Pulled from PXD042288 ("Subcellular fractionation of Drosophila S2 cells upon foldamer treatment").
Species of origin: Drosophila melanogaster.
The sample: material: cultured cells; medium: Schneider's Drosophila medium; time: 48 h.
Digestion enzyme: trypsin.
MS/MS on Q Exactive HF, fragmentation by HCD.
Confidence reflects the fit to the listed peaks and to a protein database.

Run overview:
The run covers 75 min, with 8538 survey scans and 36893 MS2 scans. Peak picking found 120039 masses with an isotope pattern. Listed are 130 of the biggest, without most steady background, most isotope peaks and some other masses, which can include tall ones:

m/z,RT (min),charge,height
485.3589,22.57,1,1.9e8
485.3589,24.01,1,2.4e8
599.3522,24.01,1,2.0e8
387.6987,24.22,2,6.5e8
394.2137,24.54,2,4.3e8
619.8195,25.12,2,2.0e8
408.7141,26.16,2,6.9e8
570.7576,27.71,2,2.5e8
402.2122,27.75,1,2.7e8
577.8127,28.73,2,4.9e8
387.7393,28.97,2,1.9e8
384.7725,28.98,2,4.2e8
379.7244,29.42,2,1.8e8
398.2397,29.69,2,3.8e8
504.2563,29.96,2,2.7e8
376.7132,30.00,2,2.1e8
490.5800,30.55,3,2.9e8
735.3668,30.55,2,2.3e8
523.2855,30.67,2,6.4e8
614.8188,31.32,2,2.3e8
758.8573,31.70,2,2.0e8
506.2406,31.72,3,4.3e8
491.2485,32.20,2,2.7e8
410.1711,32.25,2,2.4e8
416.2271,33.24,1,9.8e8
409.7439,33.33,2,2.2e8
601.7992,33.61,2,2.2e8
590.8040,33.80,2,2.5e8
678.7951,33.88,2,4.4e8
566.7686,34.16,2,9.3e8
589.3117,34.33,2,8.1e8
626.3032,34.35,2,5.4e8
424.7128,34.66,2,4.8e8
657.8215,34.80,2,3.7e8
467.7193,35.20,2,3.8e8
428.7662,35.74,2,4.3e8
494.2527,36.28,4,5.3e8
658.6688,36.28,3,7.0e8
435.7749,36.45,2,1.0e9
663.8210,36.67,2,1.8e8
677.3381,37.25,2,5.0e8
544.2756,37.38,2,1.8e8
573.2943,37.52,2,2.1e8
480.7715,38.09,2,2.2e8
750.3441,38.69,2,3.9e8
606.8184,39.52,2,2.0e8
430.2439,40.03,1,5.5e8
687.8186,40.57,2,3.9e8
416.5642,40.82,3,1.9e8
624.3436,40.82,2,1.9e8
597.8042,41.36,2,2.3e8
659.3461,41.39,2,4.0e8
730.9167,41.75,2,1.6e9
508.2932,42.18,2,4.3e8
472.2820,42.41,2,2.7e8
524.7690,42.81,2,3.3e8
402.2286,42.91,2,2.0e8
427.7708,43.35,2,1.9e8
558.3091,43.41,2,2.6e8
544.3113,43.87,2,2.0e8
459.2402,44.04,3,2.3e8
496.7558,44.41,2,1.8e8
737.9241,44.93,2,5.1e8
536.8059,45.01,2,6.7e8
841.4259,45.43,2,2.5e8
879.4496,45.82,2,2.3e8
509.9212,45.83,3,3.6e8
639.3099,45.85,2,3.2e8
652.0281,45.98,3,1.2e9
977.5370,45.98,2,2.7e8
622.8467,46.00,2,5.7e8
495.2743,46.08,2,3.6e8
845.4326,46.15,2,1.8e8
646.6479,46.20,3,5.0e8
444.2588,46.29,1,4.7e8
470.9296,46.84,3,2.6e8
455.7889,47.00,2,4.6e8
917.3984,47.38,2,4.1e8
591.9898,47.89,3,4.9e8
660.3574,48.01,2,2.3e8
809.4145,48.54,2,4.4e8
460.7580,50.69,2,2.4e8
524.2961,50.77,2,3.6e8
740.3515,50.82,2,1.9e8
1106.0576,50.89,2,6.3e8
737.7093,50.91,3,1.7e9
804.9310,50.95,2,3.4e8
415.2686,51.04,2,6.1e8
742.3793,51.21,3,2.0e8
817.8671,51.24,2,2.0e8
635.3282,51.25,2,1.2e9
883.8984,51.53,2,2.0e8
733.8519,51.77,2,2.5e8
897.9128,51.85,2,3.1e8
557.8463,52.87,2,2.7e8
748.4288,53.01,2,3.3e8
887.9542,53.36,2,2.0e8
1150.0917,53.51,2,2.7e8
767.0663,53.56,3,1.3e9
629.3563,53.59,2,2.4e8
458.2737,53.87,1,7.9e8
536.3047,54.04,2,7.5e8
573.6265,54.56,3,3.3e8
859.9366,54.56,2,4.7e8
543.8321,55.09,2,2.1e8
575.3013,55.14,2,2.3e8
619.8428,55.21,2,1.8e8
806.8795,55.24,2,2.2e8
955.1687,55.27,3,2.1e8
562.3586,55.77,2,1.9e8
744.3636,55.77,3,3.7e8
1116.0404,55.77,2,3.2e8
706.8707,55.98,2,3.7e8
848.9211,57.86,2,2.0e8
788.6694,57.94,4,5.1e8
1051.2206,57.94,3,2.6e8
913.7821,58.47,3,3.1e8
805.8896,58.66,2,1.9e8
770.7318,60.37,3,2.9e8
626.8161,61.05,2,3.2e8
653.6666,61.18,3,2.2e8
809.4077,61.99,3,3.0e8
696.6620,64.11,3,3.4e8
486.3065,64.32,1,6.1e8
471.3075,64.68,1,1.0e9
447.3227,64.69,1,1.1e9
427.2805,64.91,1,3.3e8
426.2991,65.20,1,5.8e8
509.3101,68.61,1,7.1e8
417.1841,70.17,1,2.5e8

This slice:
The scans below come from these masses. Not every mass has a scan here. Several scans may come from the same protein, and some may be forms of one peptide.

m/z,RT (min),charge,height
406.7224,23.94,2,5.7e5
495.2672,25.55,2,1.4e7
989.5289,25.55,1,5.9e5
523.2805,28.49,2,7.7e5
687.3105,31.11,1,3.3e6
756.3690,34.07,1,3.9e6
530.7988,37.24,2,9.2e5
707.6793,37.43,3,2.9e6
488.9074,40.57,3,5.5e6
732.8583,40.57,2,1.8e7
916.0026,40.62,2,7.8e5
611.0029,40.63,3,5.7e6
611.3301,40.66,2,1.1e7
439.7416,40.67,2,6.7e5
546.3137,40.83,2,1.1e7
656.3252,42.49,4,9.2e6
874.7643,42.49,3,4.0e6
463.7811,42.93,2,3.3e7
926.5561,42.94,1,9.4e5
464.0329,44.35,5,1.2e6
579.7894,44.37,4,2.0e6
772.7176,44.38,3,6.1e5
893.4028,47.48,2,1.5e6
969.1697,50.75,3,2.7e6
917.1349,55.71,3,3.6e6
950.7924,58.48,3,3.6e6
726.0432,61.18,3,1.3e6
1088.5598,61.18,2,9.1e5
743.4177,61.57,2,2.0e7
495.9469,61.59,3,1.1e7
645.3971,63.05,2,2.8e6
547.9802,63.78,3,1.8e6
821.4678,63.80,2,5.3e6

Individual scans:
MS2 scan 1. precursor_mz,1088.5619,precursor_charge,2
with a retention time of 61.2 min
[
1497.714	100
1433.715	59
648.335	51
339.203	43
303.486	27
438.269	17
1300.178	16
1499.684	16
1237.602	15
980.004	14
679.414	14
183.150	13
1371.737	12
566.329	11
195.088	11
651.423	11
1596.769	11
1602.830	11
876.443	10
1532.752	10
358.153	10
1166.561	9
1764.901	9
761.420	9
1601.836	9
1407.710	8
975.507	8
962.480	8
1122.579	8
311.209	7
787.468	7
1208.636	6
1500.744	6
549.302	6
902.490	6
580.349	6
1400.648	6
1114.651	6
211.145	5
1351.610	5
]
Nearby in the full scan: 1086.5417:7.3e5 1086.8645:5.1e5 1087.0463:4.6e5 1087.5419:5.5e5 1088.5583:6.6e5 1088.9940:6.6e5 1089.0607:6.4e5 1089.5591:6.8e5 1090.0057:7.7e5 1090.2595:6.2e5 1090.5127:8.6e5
Peak labels: 1166.561 -> y11, 1400.648 -> y13, 1497.714 -> y14, 1596.769 -> y15, 339.203 -> b4, 580.349 -> b6, 679.414 -> b7, 1433.715 -> y14-64, 311.209 -> a4, 651.423 -> a7, 438.269 -> int PIQV
First choice: AGLPIQVPAYGINM[+15.9949]LC[+58.0055]GSGLK
Probability correct: 0.90
Source protein: FI23938p1 (CG9149-RA, T1W0I3)

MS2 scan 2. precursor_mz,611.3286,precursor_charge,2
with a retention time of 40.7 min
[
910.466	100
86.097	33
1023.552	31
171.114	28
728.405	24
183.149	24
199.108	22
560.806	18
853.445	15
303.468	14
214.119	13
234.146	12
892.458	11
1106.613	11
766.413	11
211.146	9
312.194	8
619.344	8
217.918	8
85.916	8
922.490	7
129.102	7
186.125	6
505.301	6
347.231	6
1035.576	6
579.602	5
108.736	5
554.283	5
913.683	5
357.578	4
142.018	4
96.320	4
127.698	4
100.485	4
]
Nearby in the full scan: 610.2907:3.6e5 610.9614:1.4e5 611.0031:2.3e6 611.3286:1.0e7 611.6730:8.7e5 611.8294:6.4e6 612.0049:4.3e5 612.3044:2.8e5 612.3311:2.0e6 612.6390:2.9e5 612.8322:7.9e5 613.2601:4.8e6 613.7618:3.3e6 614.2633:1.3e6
Peak labels: 234.146 -> y2, 347.231 -> y3, 505.301 -> y5, 619.344 -> y6, 766.413 -> y7, 853.445 -> y8, 910.466 -> y9, 1023.552 -> y10, 560.806 -> y11(2+), 199.108 -> b2, 312.194 -> b3, 129.102 -> y1-18, 892.458 -> y9-18, 171.114 -> a2, 183.149 -> int PI-28, 211.146 -> int PI, 86.097 -> imm. L/I
First choice: TPIGSFNGTLSK
Probability correct: 0.99
Source protein: FI23938p1 (CG9149-RA, T1W0I3)
Looks chimeric with: VNVNGGAIALGHPIGASGAR, charge 3, m/z 611.00; its peaks: 214.119 -> b2, 728.405 -> y8, 922.490 -> y10, 1035.576 -> y11, 1106.613 -> y12

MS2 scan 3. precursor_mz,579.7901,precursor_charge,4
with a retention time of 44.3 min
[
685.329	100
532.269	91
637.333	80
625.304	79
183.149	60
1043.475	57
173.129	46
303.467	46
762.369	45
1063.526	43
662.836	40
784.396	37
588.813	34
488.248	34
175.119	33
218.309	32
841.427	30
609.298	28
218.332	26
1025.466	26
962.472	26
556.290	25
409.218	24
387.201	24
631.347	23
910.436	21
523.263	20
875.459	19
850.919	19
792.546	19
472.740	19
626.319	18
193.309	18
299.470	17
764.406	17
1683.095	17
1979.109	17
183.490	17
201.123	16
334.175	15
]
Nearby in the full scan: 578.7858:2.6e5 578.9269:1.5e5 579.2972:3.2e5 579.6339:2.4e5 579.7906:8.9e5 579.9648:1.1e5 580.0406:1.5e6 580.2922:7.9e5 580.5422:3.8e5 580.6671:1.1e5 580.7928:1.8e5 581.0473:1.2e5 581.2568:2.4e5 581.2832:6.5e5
Peak labels: 175.119 -> y1, 387.201 -> y3, 488.248 -> y4, 625.304 -> y5, 762.369 -> y6, 875.459 -> y7, 962.472 -> y8, 1063.526 -> y9, 532.269 -> y9(2+), 588.813 -> y10(2+), 637.333 -> y11(2+), 409.218 -> b4, 556.290 -> b5, 685.329 -> b6, 784.396 -> b7, 841.427 -> b8, 1043.475 -> b10, 472.740 -> y8-18(2+), 523.263 -> y9-18(2+), 910.436 -> b9-18, 1025.466 -> b10-18, 173.129 -> int SL-28, 201.123 -> int SL
First choice: SALHFEVGSDPITSLHHTPDR
Probability correct: 0.99
Source protein: IP10750p (betaG, Q1WWB7)

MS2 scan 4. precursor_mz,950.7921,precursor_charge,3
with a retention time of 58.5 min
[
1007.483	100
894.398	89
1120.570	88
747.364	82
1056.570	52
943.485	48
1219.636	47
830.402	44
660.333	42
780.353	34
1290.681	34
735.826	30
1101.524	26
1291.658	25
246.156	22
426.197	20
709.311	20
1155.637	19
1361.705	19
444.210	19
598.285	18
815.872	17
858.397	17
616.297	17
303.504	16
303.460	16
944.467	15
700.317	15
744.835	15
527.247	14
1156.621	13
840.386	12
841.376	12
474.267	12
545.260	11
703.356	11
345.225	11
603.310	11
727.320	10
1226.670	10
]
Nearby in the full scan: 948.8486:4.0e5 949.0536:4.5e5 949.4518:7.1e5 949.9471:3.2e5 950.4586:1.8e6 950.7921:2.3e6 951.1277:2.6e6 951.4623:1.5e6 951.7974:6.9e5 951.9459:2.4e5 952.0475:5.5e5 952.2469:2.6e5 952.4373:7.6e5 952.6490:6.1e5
Peak labels: 246.156 -> y2, 345.225 -> y3, 474.267 -> y4, 603.310 -> y5, 660.333 -> y6, 747.364 -> y7, 894.398 -> y8, 1007.483 -> y9, 1120.570 -> y10, 1219.636 -> y11, 1290.681 -> y12, 1361.705 -> y13, 444.210 -> b5, 545.260 -> b6, 616.297 -> b7, 858.397 -> b10, 1101.524 -> b13, 943.485 -> y9-64, 1056.570 -> y10-64, 1155.637 -> y11-64, 1226.670 -> y12-64, 426.197 -> b5-18, 527.247 -> b6-18, 598.285 -> b7-18, 840.386 -> b10-18, 841.376 -> b10-17, 830.402 -> a10
First choice: EGGSITAGNASGVNDSAAAVLLM[Oxidation]SGEEVAR picked at isotope +1
Probability correct: 0.99
Source protein: FI23938p1 (CG9149-RA, T1W0I3)

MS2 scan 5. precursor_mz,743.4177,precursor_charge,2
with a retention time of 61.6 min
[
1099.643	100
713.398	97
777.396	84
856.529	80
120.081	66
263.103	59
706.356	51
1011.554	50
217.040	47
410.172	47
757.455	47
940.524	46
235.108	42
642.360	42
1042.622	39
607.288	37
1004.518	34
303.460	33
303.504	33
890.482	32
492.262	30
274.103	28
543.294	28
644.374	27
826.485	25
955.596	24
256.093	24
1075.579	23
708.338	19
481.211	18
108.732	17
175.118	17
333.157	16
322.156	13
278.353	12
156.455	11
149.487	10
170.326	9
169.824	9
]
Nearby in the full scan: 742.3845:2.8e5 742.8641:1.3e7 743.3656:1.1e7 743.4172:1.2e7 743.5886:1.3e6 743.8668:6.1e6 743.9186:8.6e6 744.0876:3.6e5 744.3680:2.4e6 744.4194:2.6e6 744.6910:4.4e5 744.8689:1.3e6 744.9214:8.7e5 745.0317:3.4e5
Peak labels: 175.118 -> y1, 644.374 -> y5, 757.455 -> y6, 856.529 -> y7, 955.596 -> y8, 1042.622 -> y9, 1099.643 -> y10, 274.103 -> b3, 256.093 -> b3-18
First choice: ASDLGSVVIQEVLR
Probability correct: 0.99
Source protein: FI23938p1 (CG9149-RA, T1W0I3)
Looks chimeric with: DFFANLAVDAVM[Oxidation]R, charge 2, m/z 742.86; its peaks: 263.103 -> b2, 322.156 -> y2, 410.172 -> b3, 481.211 -> b4, 492.262 -> y4, 607.288 -> y5, 706.356 -> y6, 708.338 -> b6, 777.396 -> y7, 1004.518 -> y9

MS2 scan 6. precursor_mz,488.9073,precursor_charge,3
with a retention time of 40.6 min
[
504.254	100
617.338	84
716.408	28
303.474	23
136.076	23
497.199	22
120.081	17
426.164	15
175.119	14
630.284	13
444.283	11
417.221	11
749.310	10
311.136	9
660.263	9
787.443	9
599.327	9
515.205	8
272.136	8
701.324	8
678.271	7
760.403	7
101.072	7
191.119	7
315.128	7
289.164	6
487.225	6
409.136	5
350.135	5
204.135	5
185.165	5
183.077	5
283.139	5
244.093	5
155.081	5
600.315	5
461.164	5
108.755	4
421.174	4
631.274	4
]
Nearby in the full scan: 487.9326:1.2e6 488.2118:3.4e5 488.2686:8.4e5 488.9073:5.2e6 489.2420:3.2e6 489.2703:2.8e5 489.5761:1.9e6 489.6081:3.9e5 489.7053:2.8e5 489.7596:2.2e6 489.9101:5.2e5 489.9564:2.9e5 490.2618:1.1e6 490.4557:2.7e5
Peak labels: 175.119 -> y1, 289.164 -> y2, 417.221 -> y3, 504.254 -> y4, 617.338 -> y5, 716.408 -> y6, 787.443 -> y7, 515.205 -> b5, 678.271 -> b6, 749.310 -> b7, 272.136 -> y2-17, 487.225 -> y4-17, 599.327 -> y5-18, 600.315 -> y5-17, 183.077 -> b2-18, 311.136 -> b3-18, 426.164 -> b4-18, 497.199 -> b5-18, 660.263 -> b6-18, 244.093 -> int QD, 315.128 -> int AQD, 350.135 -> int DAY, 421.174 -> int DAYA, 101.072 -> imm. Q, 136.076 -> imm. Y
First choice: EAQDAYAVLSQNR
Probability correct: 0.99
Source protein: FI23938p1 (CG9149-RA, T1W0I3)

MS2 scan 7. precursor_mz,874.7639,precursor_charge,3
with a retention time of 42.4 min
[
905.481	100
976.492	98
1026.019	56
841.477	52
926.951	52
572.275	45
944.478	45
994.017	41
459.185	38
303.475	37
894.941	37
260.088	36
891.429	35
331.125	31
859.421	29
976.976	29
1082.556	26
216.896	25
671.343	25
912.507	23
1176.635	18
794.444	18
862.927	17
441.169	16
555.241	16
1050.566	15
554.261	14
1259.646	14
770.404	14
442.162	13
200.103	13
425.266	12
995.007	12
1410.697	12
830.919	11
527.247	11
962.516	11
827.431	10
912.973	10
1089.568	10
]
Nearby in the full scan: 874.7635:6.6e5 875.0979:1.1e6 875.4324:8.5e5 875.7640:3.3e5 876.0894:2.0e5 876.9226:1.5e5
Peak labels: 425.266 -> y3, 905.481 -> y7, 1176.635 -> y10, 1410.697 -> y12, 862.927 -> y15(2+), 891.429 -> y16(2+), 926.951 -> y17(2+), 976.492 -> y18(2+), 1026.019 -> y19(2+), 1082.556 -> y20(2+), 260.088 -> b3, 331.125 -> b4, 459.185 -> b5, 572.275 -> b6, 671.343 -> b7, 770.404 -> b8, 841.477 -> y7-64, 830.919 -> y15-64(2+), 944.478 -> y18-64(2+), 994.017 -> y19-64(2+), 1050.566 -> y20-64(2+), 441.169 -> b5-18, 442.162 -> b5-17, 554.261 -> b6-18, 555.241 -> b6-17, 200.103 -> int AQ
First choice: SGDAQIVVAGGQESM[Oxidation]SLAPHVM[Oxidation]HLR
Probability correct: 0.99
Source protein: FI23938p1 (CG9149-RA, T1W0I3)

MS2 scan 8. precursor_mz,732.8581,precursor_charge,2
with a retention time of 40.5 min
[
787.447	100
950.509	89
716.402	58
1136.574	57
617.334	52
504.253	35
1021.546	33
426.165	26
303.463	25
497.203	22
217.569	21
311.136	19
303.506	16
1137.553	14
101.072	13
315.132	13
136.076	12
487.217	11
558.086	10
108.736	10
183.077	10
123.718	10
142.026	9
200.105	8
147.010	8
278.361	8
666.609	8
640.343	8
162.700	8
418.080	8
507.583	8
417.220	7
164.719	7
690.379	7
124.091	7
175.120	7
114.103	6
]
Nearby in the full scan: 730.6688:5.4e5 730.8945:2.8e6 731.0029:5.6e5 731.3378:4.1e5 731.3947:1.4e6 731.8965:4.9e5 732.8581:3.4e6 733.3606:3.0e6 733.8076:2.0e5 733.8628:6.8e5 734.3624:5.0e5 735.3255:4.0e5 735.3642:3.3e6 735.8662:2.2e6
Same neutral mass as scan 6, at another charge and at about the same time. Recurring here: that scan's y1, y3, y4, y5, y6 and y7.
Peak labels: 175.120 -> y1, 417.220 -> y3, 504.253 -> y4, 617.334 -> y5, 716.402 -> y6, 787.447 -> y7, 950.509 -> y8, 1021.546 -> y9, 1136.574 -> y10, 487.217 -> y4-17, 183.077 -> b2-18, 311.136 -> b3-18, 426.165 -> b4-18, 497.203 -> b5-18, 200.105 -> int AQ, 315.132 -> int AQD, 101.072 -> imm. Q, 136.076 -> imm. Y
First choice: EAQDAYAVLSQNR
Probability correct: 0.99
Source protein: FI23938p1 (CG9149-RA, T1W0I3)

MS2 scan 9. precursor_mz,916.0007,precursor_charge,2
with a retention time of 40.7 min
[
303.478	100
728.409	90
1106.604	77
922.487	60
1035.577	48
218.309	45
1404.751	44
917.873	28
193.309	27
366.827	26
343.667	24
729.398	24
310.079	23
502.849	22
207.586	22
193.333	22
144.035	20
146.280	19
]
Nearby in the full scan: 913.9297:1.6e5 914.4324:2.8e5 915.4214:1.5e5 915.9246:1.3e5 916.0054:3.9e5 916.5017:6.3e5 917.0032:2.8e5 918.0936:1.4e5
Peak labels: 728.409 -> y8, 922.487 -> y10, 1035.577 -> y11, 1106.604 -> y12, 1404.751 -> y16
First choice: VNVNGGAIALGHPIGASGAR
Probability correct: 0.90
Source protein: FI23938p1 (CG9149-RA, T1W0I3)

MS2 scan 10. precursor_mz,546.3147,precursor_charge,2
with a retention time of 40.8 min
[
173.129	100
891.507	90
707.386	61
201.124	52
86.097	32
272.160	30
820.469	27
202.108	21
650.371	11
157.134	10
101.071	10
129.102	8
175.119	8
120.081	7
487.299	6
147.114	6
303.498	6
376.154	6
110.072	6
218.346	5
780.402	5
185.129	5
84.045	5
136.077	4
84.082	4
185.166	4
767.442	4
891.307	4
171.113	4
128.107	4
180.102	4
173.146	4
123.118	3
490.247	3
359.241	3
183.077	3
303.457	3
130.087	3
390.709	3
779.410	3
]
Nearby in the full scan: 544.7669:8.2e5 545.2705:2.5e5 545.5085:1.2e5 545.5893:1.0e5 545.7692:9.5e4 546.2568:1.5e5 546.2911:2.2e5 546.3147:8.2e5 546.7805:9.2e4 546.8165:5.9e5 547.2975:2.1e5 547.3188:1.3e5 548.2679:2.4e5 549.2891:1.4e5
Peak labels: 175.119 -> y1, 359.241 -> y3, 487.299 -> y4, 707.386 -> y6, 820.469 -> y7, 891.507 -> y8, 201.124 -> b2, 272.160 -> b3, 173.129 -> a2, 157.134 -> int AL-28, 171.113 -> int VA, 185.129 -> int AL, 84.045 -> imm. Q-17, 86.097 -> imm. L/I, 101.071 -> imm. Q, 136.077 -> imm. Y
First choice: TVALGYQAIR
Probability correct: 0.99
Source protein: FI23938p1 (CG9149-RA, T1W0I3)

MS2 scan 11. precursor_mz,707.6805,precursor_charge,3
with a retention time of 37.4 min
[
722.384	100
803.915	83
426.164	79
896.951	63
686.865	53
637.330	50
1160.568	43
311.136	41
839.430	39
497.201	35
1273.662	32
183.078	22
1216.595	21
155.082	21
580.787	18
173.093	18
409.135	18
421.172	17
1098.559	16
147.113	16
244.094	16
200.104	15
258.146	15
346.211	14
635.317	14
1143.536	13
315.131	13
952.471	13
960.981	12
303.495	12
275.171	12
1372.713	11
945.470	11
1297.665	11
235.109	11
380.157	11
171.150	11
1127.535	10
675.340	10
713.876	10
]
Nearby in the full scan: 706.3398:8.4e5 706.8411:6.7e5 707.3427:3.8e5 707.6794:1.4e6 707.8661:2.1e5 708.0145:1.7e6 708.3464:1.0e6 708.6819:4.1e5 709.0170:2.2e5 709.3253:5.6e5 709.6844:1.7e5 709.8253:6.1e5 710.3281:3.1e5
Relative to scan 8, the neutral mass is about 656.32 Da heavier. Shifted by that mass: scan 8's y4 to 1160.568 (y10 here), y5 to 1273.662 (y11 here), y6 to 1372.713 (y12 here).
Peak labels: 147.113 -> y1, 275.171 -> y2, 346.211 -> y3, 675.340 -> y6, 945.470 -> y8, 1160.568 -> y10, 580.787 -> y10(2+), 1273.662 -> y11, 637.330 -> y11(2+), 1372.713 -> y12, 686.865 -> y12(2+), 722.384 -> y13(2+), 803.915 -> y14(2+), 839.430 -> y15(2+), 896.951 -> y16(2+), 960.981 -> y17(2+), 258.146 -> y2-17, 1143.536 -> y10-17, 713.876 -> y13-17(2+), 952.471 -> y17-17(2+), 183.078 -> b2-18, 311.136 -> b3-18, 426.164 -> b4-18, 497.201 -> b5-18, 173.093 -> a2, 200.104 -> int AQ, 235.109 -> int AY, 244.094 -> int QD, 315.131 -> int AQD, 421.172 -> int DAYA
First choice: EAQDAYAVLSQNRAEEAQK
Probability correct: 0.99
Source protein: FI23938p1 (CG9149-RA, T1W0I3)

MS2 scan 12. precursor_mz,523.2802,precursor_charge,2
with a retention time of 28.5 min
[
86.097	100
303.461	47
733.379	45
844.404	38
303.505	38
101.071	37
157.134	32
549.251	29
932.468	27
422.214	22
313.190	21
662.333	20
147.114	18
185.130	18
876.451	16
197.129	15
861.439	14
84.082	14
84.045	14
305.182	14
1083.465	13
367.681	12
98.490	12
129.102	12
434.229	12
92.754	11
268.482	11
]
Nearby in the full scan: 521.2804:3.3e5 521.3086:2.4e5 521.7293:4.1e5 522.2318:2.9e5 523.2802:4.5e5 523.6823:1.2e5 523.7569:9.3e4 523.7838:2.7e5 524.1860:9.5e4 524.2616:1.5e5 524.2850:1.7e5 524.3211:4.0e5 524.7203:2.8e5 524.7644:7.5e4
Peak labels: 147.114 -> y1, 305.182 -> y3, 434.229 -> y4, 549.251 -> y5, 662.333 -> y6, 733.379 -> y7, 861.439 -> y8, 932.468 -> y9, 185.130 -> b2, 313.190 -> b3, 129.102 -> y1-18, 844.404 -> y8-17, 422.214 -> y8-18(2+), 157.134 -> a2, 84.045 -> imm. E-18, 84.082 -> imm. K-17, 86.097 -> imm. L/I, 101.071 -> imm. Q
First choice: IAQALDESAK
Probability correct: 0.99
Source protein: Rho GTPase-activating protein 92B (RhoGAP92B, Q9VDS5)

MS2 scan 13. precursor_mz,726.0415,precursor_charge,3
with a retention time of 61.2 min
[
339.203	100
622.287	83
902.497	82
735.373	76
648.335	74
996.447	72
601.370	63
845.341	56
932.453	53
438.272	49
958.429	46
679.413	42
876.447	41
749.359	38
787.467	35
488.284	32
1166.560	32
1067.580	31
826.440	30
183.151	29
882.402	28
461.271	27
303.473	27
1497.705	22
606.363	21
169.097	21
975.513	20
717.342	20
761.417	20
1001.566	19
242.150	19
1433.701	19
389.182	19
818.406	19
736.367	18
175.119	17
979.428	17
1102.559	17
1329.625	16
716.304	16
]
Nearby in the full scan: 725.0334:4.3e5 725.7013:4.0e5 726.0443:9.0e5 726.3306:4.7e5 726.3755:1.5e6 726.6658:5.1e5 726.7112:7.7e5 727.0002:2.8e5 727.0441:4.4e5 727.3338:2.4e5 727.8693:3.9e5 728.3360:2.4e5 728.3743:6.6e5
The same neutral mass as scan 1, at another charge and at about the same time. Recurring here: that scan's b4, b7, y11 and y14.
Peak labels: 461.271 -> y5, 622.287 -> y6, 735.373 -> y7, 882.402 -> y8, 996.447 -> y9, 1166.560 -> y11, 1329.625 -> y12, 1497.705 -> y14, 749.359 -> y14(2+), 242.150 -> b3, 339.203 -> b4, 679.413 -> b7, 1067.580 -> b11, 818.406 -> y8-64, 932.453 -> y9-64, 979.428 -> y9-17, 1102.559 -> y11-64, 1433.701 -> y14-64, 169.097 -> int PA, 389.182 -> int PAYG, 438.272 -> int PIQV, 606.363 -> int PIQVPA
First choice: AGLPIQVPAYGINM[+15.9949]LC[+58.0055]GSGLK
Probability correct: 0.90
Source protein: FI23938p1 (CG9149-RA, T1W0I3)

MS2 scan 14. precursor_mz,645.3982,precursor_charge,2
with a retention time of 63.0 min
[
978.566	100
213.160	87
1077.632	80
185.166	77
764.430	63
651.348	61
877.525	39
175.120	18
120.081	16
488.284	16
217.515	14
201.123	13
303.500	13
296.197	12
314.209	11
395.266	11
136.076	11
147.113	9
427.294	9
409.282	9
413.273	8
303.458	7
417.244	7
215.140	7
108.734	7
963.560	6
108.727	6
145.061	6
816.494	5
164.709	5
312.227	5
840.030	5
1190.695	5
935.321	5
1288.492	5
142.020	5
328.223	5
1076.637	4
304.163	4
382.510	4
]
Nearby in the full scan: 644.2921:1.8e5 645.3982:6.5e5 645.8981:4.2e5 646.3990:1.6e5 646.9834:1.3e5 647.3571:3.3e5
Peak labels: 175.120 -> y1, 304.163 -> y2, 417.244 -> y3, 488.284 -> y4, 651.348 -> y5, 764.430 -> y6, 877.525 -> y7, 978.566 -> y8, 1077.632 -> y9, 213.160 -> b2, 312.227 -> b3, 413.273 -> b4, 395.266 -> b4-18, 185.166 -> a2, 201.123 -> int VT, 215.140 -> int TL, 296.197 -> int LVT-18, 314.209 -> int LVT, 328.223 -> int TLL, 427.294 -> int LVTL, 136.076 -> imm. Y
First choice: VLVTLLYALER
Probability correct: 0.99
Source protein: FI23938p1 (CG9149-RA, T1W0I3)

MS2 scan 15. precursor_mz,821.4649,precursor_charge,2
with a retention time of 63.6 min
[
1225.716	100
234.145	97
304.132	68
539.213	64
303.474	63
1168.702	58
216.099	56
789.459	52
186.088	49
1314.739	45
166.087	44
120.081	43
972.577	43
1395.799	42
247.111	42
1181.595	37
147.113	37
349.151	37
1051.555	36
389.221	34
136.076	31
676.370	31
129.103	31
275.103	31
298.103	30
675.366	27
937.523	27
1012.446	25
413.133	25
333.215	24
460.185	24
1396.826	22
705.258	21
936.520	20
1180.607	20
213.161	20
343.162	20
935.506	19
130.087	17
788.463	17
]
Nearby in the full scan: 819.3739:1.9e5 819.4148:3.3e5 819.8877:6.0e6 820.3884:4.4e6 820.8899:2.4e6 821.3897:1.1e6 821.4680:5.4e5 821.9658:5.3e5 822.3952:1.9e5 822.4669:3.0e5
Peak labels: 147.113 -> y1, 972.577 -> y9, 1168.702 -> y11, 1225.716 -> y12, 247.111 -> b2, 304.132 -> b3, 129.103 -> y1-18, 130.087 -> y1-17
First choice: VM[Oxidation]GLGPVTAVEALLQK
Probability correct: 0.90
Source protein: FI23938p1 (CG9149-RA, T1W0I3)

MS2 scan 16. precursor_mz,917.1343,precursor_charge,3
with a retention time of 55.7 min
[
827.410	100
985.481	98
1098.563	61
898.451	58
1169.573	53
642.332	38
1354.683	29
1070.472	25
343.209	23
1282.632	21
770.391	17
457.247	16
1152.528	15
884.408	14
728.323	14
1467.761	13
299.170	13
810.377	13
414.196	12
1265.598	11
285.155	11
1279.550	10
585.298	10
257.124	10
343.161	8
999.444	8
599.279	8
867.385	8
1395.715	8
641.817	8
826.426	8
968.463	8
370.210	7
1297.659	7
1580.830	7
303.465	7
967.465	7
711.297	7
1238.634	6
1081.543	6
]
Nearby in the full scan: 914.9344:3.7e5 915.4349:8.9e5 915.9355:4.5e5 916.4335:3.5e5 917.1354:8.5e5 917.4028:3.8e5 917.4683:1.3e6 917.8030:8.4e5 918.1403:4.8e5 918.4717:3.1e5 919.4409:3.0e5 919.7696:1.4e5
Peak labels: 343.209 -> y3, 457.247 -> y4, 642.332 -> y6, 770.391 -> y7, 827.410 -> y8, 898.451 -> y9, 985.481 -> y10, 1098.563 -> y11, 585.298 -> y12(2+), 1297.659 -> y13, 1354.683 -> y14, 1467.761 -> y15, 285.155 -> b3, 414.196 -> b4, 599.279 -> b6, 728.323 -> b7, 1070.472 -> b10, 1282.632 -> b12, 1395.715 -> b13, 967.465 -> y10-18, 968.463 -> y10-17, 1081.543 -> y11-17, 711.297 -> b7-17, 1152.528 -> b11-17, 1265.598 -> b12-17, 257.124 -> int GQA, 299.170 -> int LGQ, 343.161 -> int NVE, 370.210 -> int LGQA
First choice: ANVEGQEVNEVILGQALSAGQGQNPAR
Probability correct: 0.99
Source protein: FI23938p1 (CG9149-RA, T1W0I3)

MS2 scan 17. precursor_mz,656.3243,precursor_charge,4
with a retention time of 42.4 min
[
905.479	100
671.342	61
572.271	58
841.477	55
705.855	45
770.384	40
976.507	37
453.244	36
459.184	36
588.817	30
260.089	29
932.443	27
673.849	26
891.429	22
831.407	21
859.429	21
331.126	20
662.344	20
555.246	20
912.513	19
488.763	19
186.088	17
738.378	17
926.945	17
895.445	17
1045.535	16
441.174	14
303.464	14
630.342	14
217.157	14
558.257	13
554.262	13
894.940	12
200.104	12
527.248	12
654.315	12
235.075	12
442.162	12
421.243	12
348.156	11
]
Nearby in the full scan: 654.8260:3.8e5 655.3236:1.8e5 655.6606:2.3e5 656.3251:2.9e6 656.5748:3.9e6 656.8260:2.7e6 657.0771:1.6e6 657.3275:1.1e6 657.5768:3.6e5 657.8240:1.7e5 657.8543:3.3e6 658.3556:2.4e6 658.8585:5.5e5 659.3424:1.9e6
The same neutral mass as scan 7, at another charge and at about the same time. Recurring here: scan 7's b3, b4, b5, b6, b7, y7, y16(2+) and y17(2+).
Peak labels: 905.479 -> y7, 453.244 -> y7(2+), 976.507 -> y8, 488.763 -> y8(2+), 588.817 -> y10(2+), 662.344 -> y11(2+), 705.855 -> y12(2+), 770.384 -> y13(2+), 891.429 -> y16(2+), 926.945 -> y17(2+), 260.089 -> b3, 331.126 -> b4, 459.184 -> b5, 572.271 -> b6, 671.342 -> b7, 841.477 -> y7-64, 421.243 -> y7-64(2+), 912.513 -> y8-64, 630.342 -> y11-64(2+), 738.378 -> y13-64(2+), 859.429 -> y16-64(2+), 441.174 -> b5-18, 442.162 -> b5-17, 554.262 -> b6-18, 555.246 -> b6-17, 654.315 -> b7-17, 186.088 -> int GQ, 200.104 -> int AQ, 235.075 -> int SM[Oxidation]
First choice: SGDAQIVVAGGQESM[Oxidation]SLAPHVM[Oxidation]HLR
Probability correct: 0.99
Source protein: FI23938p1 (CG9149-RA, T1W0I3)

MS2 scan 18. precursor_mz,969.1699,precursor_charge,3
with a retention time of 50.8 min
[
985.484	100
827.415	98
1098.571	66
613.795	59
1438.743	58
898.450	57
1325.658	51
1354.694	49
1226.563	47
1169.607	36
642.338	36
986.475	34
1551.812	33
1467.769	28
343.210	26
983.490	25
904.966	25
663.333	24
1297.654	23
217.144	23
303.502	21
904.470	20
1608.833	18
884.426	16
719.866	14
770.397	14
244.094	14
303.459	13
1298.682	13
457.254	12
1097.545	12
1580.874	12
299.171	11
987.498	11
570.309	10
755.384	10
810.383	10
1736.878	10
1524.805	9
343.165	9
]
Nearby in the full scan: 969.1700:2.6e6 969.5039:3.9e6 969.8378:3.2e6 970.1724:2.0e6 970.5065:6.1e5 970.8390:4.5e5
Against scan 16, this peptide measures about 156.11 Da heavier. The peaks in common include that scan's y7, y8, y9, y10, y11, y13, y14 and y15. Shifted by that mass: that scan's b4 to 570.309 (b5 here), b6 to 755.384 (b7 here), b7 to 884.426 (b8 here), b10 to 1226.563 (b11 here), b12 to 1438.743 (b13 here).
Peak labels: 343.210 -> y3, 457.254 -> y4, 642.338 -> y6, 770.397 -> y7, 827.415 -> y8, 898.450 -> y9, 985.484 -> y10, 1098.571 -> y11, 1169.607 -> y12, 1297.654 -> y13, 1354.694 -> y14, 1467.769 -> y15, 1580.874 -> y16, 570.309 -> b5, 755.384 -> b7, 884.426 -> b8, 983.490 -> b9, 1097.545 -> b10, 1226.563 -> b11, 613.795 -> b11(2+), 1325.658 -> b12, 663.333 -> b12(2+), 1438.743 -> b13, 719.866 -> b13(2+), 1551.812 -> b14, 1608.833 -> b15, 1736.878 -> b16, 904.470 -> b17(2+), 810.383 -> y8-17, 244.094 -> int NE, 299.171 -> int LGQ, 343.165 -> int NVE, 904.966 -> b17(2+) 13C
First choice: RANVEGQEVNEVILGQALSAGQGQNPAR
Probability correct: 0.99
Source protein: FI23938p1 (CG9149-RA, T1W0I3)

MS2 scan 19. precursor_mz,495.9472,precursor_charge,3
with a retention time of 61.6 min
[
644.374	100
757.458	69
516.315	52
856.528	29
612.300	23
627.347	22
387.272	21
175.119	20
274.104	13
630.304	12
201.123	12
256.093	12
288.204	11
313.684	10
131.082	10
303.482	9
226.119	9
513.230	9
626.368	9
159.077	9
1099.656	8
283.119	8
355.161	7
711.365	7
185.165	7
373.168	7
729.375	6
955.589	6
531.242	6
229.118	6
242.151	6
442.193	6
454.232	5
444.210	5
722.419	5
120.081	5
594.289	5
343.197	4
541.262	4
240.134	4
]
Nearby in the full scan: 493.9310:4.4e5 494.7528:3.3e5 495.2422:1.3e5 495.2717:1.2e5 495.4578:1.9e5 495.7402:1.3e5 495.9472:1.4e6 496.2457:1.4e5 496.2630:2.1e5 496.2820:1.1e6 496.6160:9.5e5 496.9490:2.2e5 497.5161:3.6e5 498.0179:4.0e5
The same neutral mass as scan 5, at another charge and at about the same time. Shared peaks include that scan's b3, y1, y5, y6, y7, y8 and y10.
Peak labels: 175.119 -> y1, 288.204 -> y2, 387.272 -> y3, 516.315 -> y4, 644.374 -> y5, 757.458 -> y6, 856.528 -> y7, 955.589 -> y8, 1099.656 -> y10, 159.077 -> b2, 274.104 -> b3, 444.210 -> b5, 531.242 -> b6, 630.304 -> b7, 729.375 -> b8, 626.368 -> y5-18, 627.347 -> y5-17, 313.684 -> y5-18(2+), 256.093 -> b3-18, 513.230 -> b6-18, 612.300 -> b7-18, 711.365 -> b8-18, 131.082 -> a2, 201.123 -> int DL-28, 229.118 -> int DL, 242.151 -> int IQ, 343.197 -> int GSVV
First choice: ASDLGSVVIQEVLR
Probability correct: 0.99
Source protein: FI23938p1 (CG9149-RA, T1W0I3)

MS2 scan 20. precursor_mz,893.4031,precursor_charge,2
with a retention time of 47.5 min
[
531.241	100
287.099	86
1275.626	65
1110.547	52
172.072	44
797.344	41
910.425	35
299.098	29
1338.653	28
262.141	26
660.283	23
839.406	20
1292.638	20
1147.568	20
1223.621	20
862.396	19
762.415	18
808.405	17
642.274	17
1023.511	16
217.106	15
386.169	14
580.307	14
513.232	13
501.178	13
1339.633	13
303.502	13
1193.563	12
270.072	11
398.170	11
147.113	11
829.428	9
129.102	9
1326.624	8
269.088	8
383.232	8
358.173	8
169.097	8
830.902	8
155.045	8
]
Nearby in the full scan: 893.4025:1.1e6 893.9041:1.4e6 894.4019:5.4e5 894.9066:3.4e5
Peak labels: no ion series assigned
First choice: not identified

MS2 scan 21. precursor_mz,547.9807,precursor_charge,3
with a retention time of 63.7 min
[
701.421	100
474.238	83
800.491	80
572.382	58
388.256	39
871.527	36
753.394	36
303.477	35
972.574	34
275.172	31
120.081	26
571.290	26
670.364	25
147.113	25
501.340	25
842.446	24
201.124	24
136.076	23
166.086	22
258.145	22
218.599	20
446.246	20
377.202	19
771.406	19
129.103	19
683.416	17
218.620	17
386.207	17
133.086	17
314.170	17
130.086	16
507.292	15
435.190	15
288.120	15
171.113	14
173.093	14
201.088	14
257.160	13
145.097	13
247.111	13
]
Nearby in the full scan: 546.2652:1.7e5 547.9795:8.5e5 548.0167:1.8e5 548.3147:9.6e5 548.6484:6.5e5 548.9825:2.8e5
The same neutral mass as scan 15, in a different charge state and at about the same time. The peaks in common include that scan's b2, y1 and y9.
Peak labels: 147.113 -> y1, 275.172 -> y2, 388.256 -> y3, 501.340 -> y4, 572.382 -> y5, 701.421 -> y6, 800.491 -> y7, 871.527 -> y8, 972.574 -> y9, 247.111 -> b2, 474.238 -> b5, 571.290 -> b6, 670.364 -> b7, 771.406 -> b8, 842.446 -> b9, 129.103 -> y1-18, 130.086 -> y1-17, 257.160 -> y2-18, 258.145 -> y2-17, 683.416 -> y6-18, 507.292 -> b6-64, 753.394 -> b8-18, 446.246 -> a5, 145.097 -> int TA-28, 171.113 -> int GL, 173.093 -> int TA, 201.088 -> int EA, 201.124 -> int VT, 314.170 -> int EAL
First choice: VM[Oxidation]GLGPVTAVEALLQK
Probability correct: 0.99
Source protein: FI23938p1 (CG9149-RA, T1W0I3)

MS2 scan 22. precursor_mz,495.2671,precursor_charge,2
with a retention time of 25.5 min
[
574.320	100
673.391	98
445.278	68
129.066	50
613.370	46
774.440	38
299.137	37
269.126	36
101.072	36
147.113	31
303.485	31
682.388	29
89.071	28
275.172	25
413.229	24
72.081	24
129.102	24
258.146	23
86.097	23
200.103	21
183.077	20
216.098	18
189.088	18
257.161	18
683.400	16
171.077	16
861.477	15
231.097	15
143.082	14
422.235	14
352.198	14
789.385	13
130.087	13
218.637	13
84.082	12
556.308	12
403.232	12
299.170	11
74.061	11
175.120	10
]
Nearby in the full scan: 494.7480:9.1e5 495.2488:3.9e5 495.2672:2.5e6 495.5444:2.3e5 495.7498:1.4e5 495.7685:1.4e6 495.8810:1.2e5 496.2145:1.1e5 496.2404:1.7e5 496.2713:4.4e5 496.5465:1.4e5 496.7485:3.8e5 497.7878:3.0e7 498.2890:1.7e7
Peak labels: 147.113 -> y1, 275.172 -> y2, 445.278 -> y4, 574.320 -> y5, 673.391 -> y6, 774.440 -> y7, 861.477 -> y8, 129.066 -> b2, 216.098 -> b3, 129.102 -> y1-18, 130.087 -> y1-17, 257.161 -> y2-18, 258.146 -> y2-17, 556.308 -> y5-18, 422.235 -> y8-18(2+), 299.137 -> b4-18, 101.072 -> a2, 171.077 -> int ST-18, 189.088 -> int ST, 299.170 -> int GIQ, 72.081 -> imm. V, 74.061 -> imm. T, 84.082 -> imm. K-17, 86.097 -> imm. L/I
First choice: AGSTVEGIQK
Probability correct: 0.99
Source protein: FI23938p1 (CG9149-RA, T1W0I3)

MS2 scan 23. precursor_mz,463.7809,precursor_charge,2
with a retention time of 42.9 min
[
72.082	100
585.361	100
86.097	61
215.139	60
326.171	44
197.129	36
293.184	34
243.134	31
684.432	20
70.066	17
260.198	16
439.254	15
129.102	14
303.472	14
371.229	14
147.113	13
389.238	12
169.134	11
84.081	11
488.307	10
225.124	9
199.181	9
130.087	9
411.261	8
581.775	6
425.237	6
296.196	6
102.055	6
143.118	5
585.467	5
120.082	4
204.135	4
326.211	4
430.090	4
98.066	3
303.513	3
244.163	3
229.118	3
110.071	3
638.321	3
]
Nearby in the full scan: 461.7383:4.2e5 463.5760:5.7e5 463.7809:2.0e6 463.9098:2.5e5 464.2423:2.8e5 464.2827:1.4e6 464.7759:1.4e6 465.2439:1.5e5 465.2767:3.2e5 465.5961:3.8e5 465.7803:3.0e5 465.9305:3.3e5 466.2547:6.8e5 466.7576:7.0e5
Peak labels: 147.113 -> y1, 260.198 -> y2, 389.238 -> y3, 488.307 -> y4, 585.361 -> y5, 293.184 -> y5(2+), 684.432 -> y6, 243.134 -> b2, 439.254 -> b4, 129.102 -> y1-18, 130.087 -> y1-17, 371.229 -> y3-18, 225.124 -> b2-18, 102.055 -> a1, 215.139 -> a2, 411.261 -> a4, 169.134 -> int VP-28, 197.129 -> int VP, 229.118 -> int VE, 296.196 -> int VPV, 326.171 -> int PVE, 425.237 -> int VPVE, 70.066 -> imm. P, 72.082 -> imm. V, 84.081 -> imm. K-17, 86.097 -> imm. L/I
First choice: EIVPVEIK
Probability correct: 0.99
Source protein: FI23938p1 (CG9149-RA, T1W0I3)

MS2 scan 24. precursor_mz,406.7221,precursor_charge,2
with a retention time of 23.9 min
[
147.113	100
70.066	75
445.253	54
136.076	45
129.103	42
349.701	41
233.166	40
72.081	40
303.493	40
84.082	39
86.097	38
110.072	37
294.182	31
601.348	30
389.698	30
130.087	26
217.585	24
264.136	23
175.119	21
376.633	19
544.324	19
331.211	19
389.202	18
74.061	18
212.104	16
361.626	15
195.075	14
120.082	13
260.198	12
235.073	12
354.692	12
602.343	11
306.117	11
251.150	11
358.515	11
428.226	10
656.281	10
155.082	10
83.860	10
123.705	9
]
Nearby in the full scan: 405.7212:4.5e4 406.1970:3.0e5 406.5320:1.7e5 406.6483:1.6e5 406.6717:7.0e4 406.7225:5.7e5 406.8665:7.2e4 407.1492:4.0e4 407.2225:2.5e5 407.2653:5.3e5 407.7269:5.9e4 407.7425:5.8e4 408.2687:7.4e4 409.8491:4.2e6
Peak labels: 175.119 -> y1, 331.211 -> y3, 445.253 -> y4, 544.324 -> y5, 601.348 -> y6, 349.701 -> y7(2+), 212.104 -> b2, 428.226 -> y4-17, 195.075 -> b2-17, 70.066 -> imm. P, 72.081 -> imm. V
First choice: NPGVNGVR
Probability correct: 0.99
Source protein: IP10750p (betaG, Q1WWB7)

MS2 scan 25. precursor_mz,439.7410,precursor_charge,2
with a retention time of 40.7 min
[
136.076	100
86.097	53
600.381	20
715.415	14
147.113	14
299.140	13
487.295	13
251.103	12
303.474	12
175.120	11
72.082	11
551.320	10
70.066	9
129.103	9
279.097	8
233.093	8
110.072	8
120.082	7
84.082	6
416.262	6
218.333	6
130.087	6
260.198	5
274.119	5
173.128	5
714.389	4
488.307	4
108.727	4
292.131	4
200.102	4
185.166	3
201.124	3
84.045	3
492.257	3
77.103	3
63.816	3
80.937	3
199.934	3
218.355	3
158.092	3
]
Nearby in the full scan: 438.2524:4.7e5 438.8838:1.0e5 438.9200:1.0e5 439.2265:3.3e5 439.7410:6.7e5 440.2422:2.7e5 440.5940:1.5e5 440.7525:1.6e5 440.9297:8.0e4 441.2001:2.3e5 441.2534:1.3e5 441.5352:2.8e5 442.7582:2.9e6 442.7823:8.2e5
Peak labels: 175.120 -> y1, 416.262 -> y3, 487.295 -> y4, 600.381 -> y5, 715.415 -> y6, 279.097 -> b2, 158.092 -> y1-17, 251.103 -> a2, 200.102 -> int AQ, 84.045 -> imm. Q-17, 86.097 -> imm. L/I, 136.076 -> imm. Y
First choice: YDLAQLR
Probability correct: 0.99
Source protein: tRNA N(3)-methylcytidine methyltransferase Mettl2 (Mettl2, Q86BS6)

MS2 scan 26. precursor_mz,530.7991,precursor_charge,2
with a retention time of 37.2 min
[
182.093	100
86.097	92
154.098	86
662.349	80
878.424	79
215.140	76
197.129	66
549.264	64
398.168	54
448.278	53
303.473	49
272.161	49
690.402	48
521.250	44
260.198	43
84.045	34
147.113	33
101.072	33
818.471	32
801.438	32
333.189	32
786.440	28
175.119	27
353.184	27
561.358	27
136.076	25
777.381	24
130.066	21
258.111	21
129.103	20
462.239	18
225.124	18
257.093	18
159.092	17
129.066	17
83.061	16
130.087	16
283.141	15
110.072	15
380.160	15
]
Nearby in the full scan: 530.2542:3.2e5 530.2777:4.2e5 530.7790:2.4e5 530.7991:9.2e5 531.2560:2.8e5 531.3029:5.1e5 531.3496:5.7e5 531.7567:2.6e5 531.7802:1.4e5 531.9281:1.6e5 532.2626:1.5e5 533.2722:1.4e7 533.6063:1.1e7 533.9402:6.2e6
Peak labels: 147.113 -> y1, 260.198 -> y2, 448.278 -> y4, 561.358 -> y5, 690.402 -> y6, 818.471 -> y7, 129.103 -> y1-18, 130.087 -> y1-17, 801.438 -> y7-17, 225.124 -> b2-18, 353.184 -> b3-18, 215.140 -> a2, 84.045 -> imm. E-18, 86.097 -> imm. L/I, 101.072 -> imm. Q
First choice: EIQEISTLK
Probability correct: 0.99
Source protein: Rho GTPase-activating protein 92B (RhoGAP92B, Q9VDS5)

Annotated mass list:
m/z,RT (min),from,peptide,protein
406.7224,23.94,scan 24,NPGVNGVR,betaG
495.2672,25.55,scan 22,AGSTVEGIQK,FI23938p1 (T1W0I3)
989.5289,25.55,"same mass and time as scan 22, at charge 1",AGSTVEGIQK,FI23938p1 (T1W0I3)
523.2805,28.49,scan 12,IAQALDESAK,RhoGAP92B
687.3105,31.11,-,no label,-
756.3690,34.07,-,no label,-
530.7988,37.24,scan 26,EIQEISTLK,RhoGAP92B
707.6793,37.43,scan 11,EAQDAYAVLSQNRAEEAQK,FI23938p1 (T1W0I3)
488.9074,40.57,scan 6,EAQDAYAVLSQNR,FI23938p1 (T1W0I3)
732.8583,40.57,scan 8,EAQDAYAVLSQNR,FI23938p1 (T1W0I3)
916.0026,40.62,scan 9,VNVNGGAIALGHPIGASGAR,FI23938p1 (T1W0I3)
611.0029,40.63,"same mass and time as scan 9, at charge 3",VNVNGGAIALGHPIGASGAR,FI23938p1 (T1W0I3)
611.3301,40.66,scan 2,TPIGSFNGTLSK,FI23938p1 (T1W0I3)
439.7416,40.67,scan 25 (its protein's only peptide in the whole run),YDLAQLR,Mettl2 (rests on one peptide)
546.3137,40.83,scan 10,TVALGYQAIR,FI23938p1 (T1W0I3)
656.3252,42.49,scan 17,SGDAQIVVAGGQESM[Oxidation]SLAPHVM[Oxidation]HLR,FI23938p1 (T1W0I3)
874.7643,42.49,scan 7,SGDAQIVVAGGQESM[Oxidation]SLAPHVM[Oxidation]HLR,FI23938p1 (T1W0I3)
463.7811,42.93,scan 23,EIVPVEIK,FI23938p1 (T1W0I3)
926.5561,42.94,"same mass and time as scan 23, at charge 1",EIVPVEIK,FI23938p1 (T1W0I3)
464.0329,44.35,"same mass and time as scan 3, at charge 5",SALHFEVGSDPITSLHHTPDR,betaG
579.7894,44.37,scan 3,SALHFEVGSDPITSLHHTPDR,betaG
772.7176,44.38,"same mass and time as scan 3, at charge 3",SALHFEVGSDPITSLHHTPDR,betaG
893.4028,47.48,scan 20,no label,-
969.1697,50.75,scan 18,RANVEGQEVNEVILGQALSAGQGQNPAR,FI23938p1 (T1W0I3)
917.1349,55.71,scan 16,ANVEGQEVNEVILGQALSAGQGQNPAR,FI23938p1 (T1W0I3)
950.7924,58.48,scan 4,EGGSITAGNASGVNDSAAAVLLM[Oxidation]SGEEVAR picked at isotope +1,FI23938p1 (T1W0I3)
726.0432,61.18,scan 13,AGLPIQVPAYGINM[+15.9949]LC[+58.0055]GSGLK,FI23938p1 (T1W0I3)
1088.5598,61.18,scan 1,AGLPIQVPAYGINM[+15.9949]LC[+58.0055]GSGLK,FI23938p1 (T1W0I3)
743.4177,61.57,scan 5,ASDLGSVVIQEVLR,FI23938p1 (T1W0I3)
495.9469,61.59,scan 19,ASDLGSVVIQEVLR,FI23938p1 (T1W0I3)
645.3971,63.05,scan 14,VLVTLLYALER,FI23938p1 (T1W0I3)
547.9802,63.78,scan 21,VM[Oxidation]GLGPVTAVEALLQK,FI23938p1 (T1W0I3)
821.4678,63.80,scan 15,VM[Oxidation]GLGPVTAVEALLQK,FI23938p1 (T1W0I3)

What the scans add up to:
- Scans 1, 2, 4, 5, 6, 7, 8, 9, 10, 11, 13, 14, 15, 16, 17, 18, 19, 21, 22 and 23: 15 peptides of FI23938p1 (CG9149-RA, T1W0I3). These scans cover residues 46-57, 60-101, 107-162, 206-224, 231-238, 254-263, 270-299, 320-335 and 370-400 of its 426 residues.
- Scans 3 and 24: 2 peptides of IP10750p (betaG, Q1WWB7). These scans cover residues 50-70 and 243-250 of its 323 residues.
- Scans 12 and 26: 2 peptides of Rho GTPase-activating protein 92B (RhoGAP92B, Q9VDS5). These scans cover residues 78-87 and 135-143 of its 740 residues.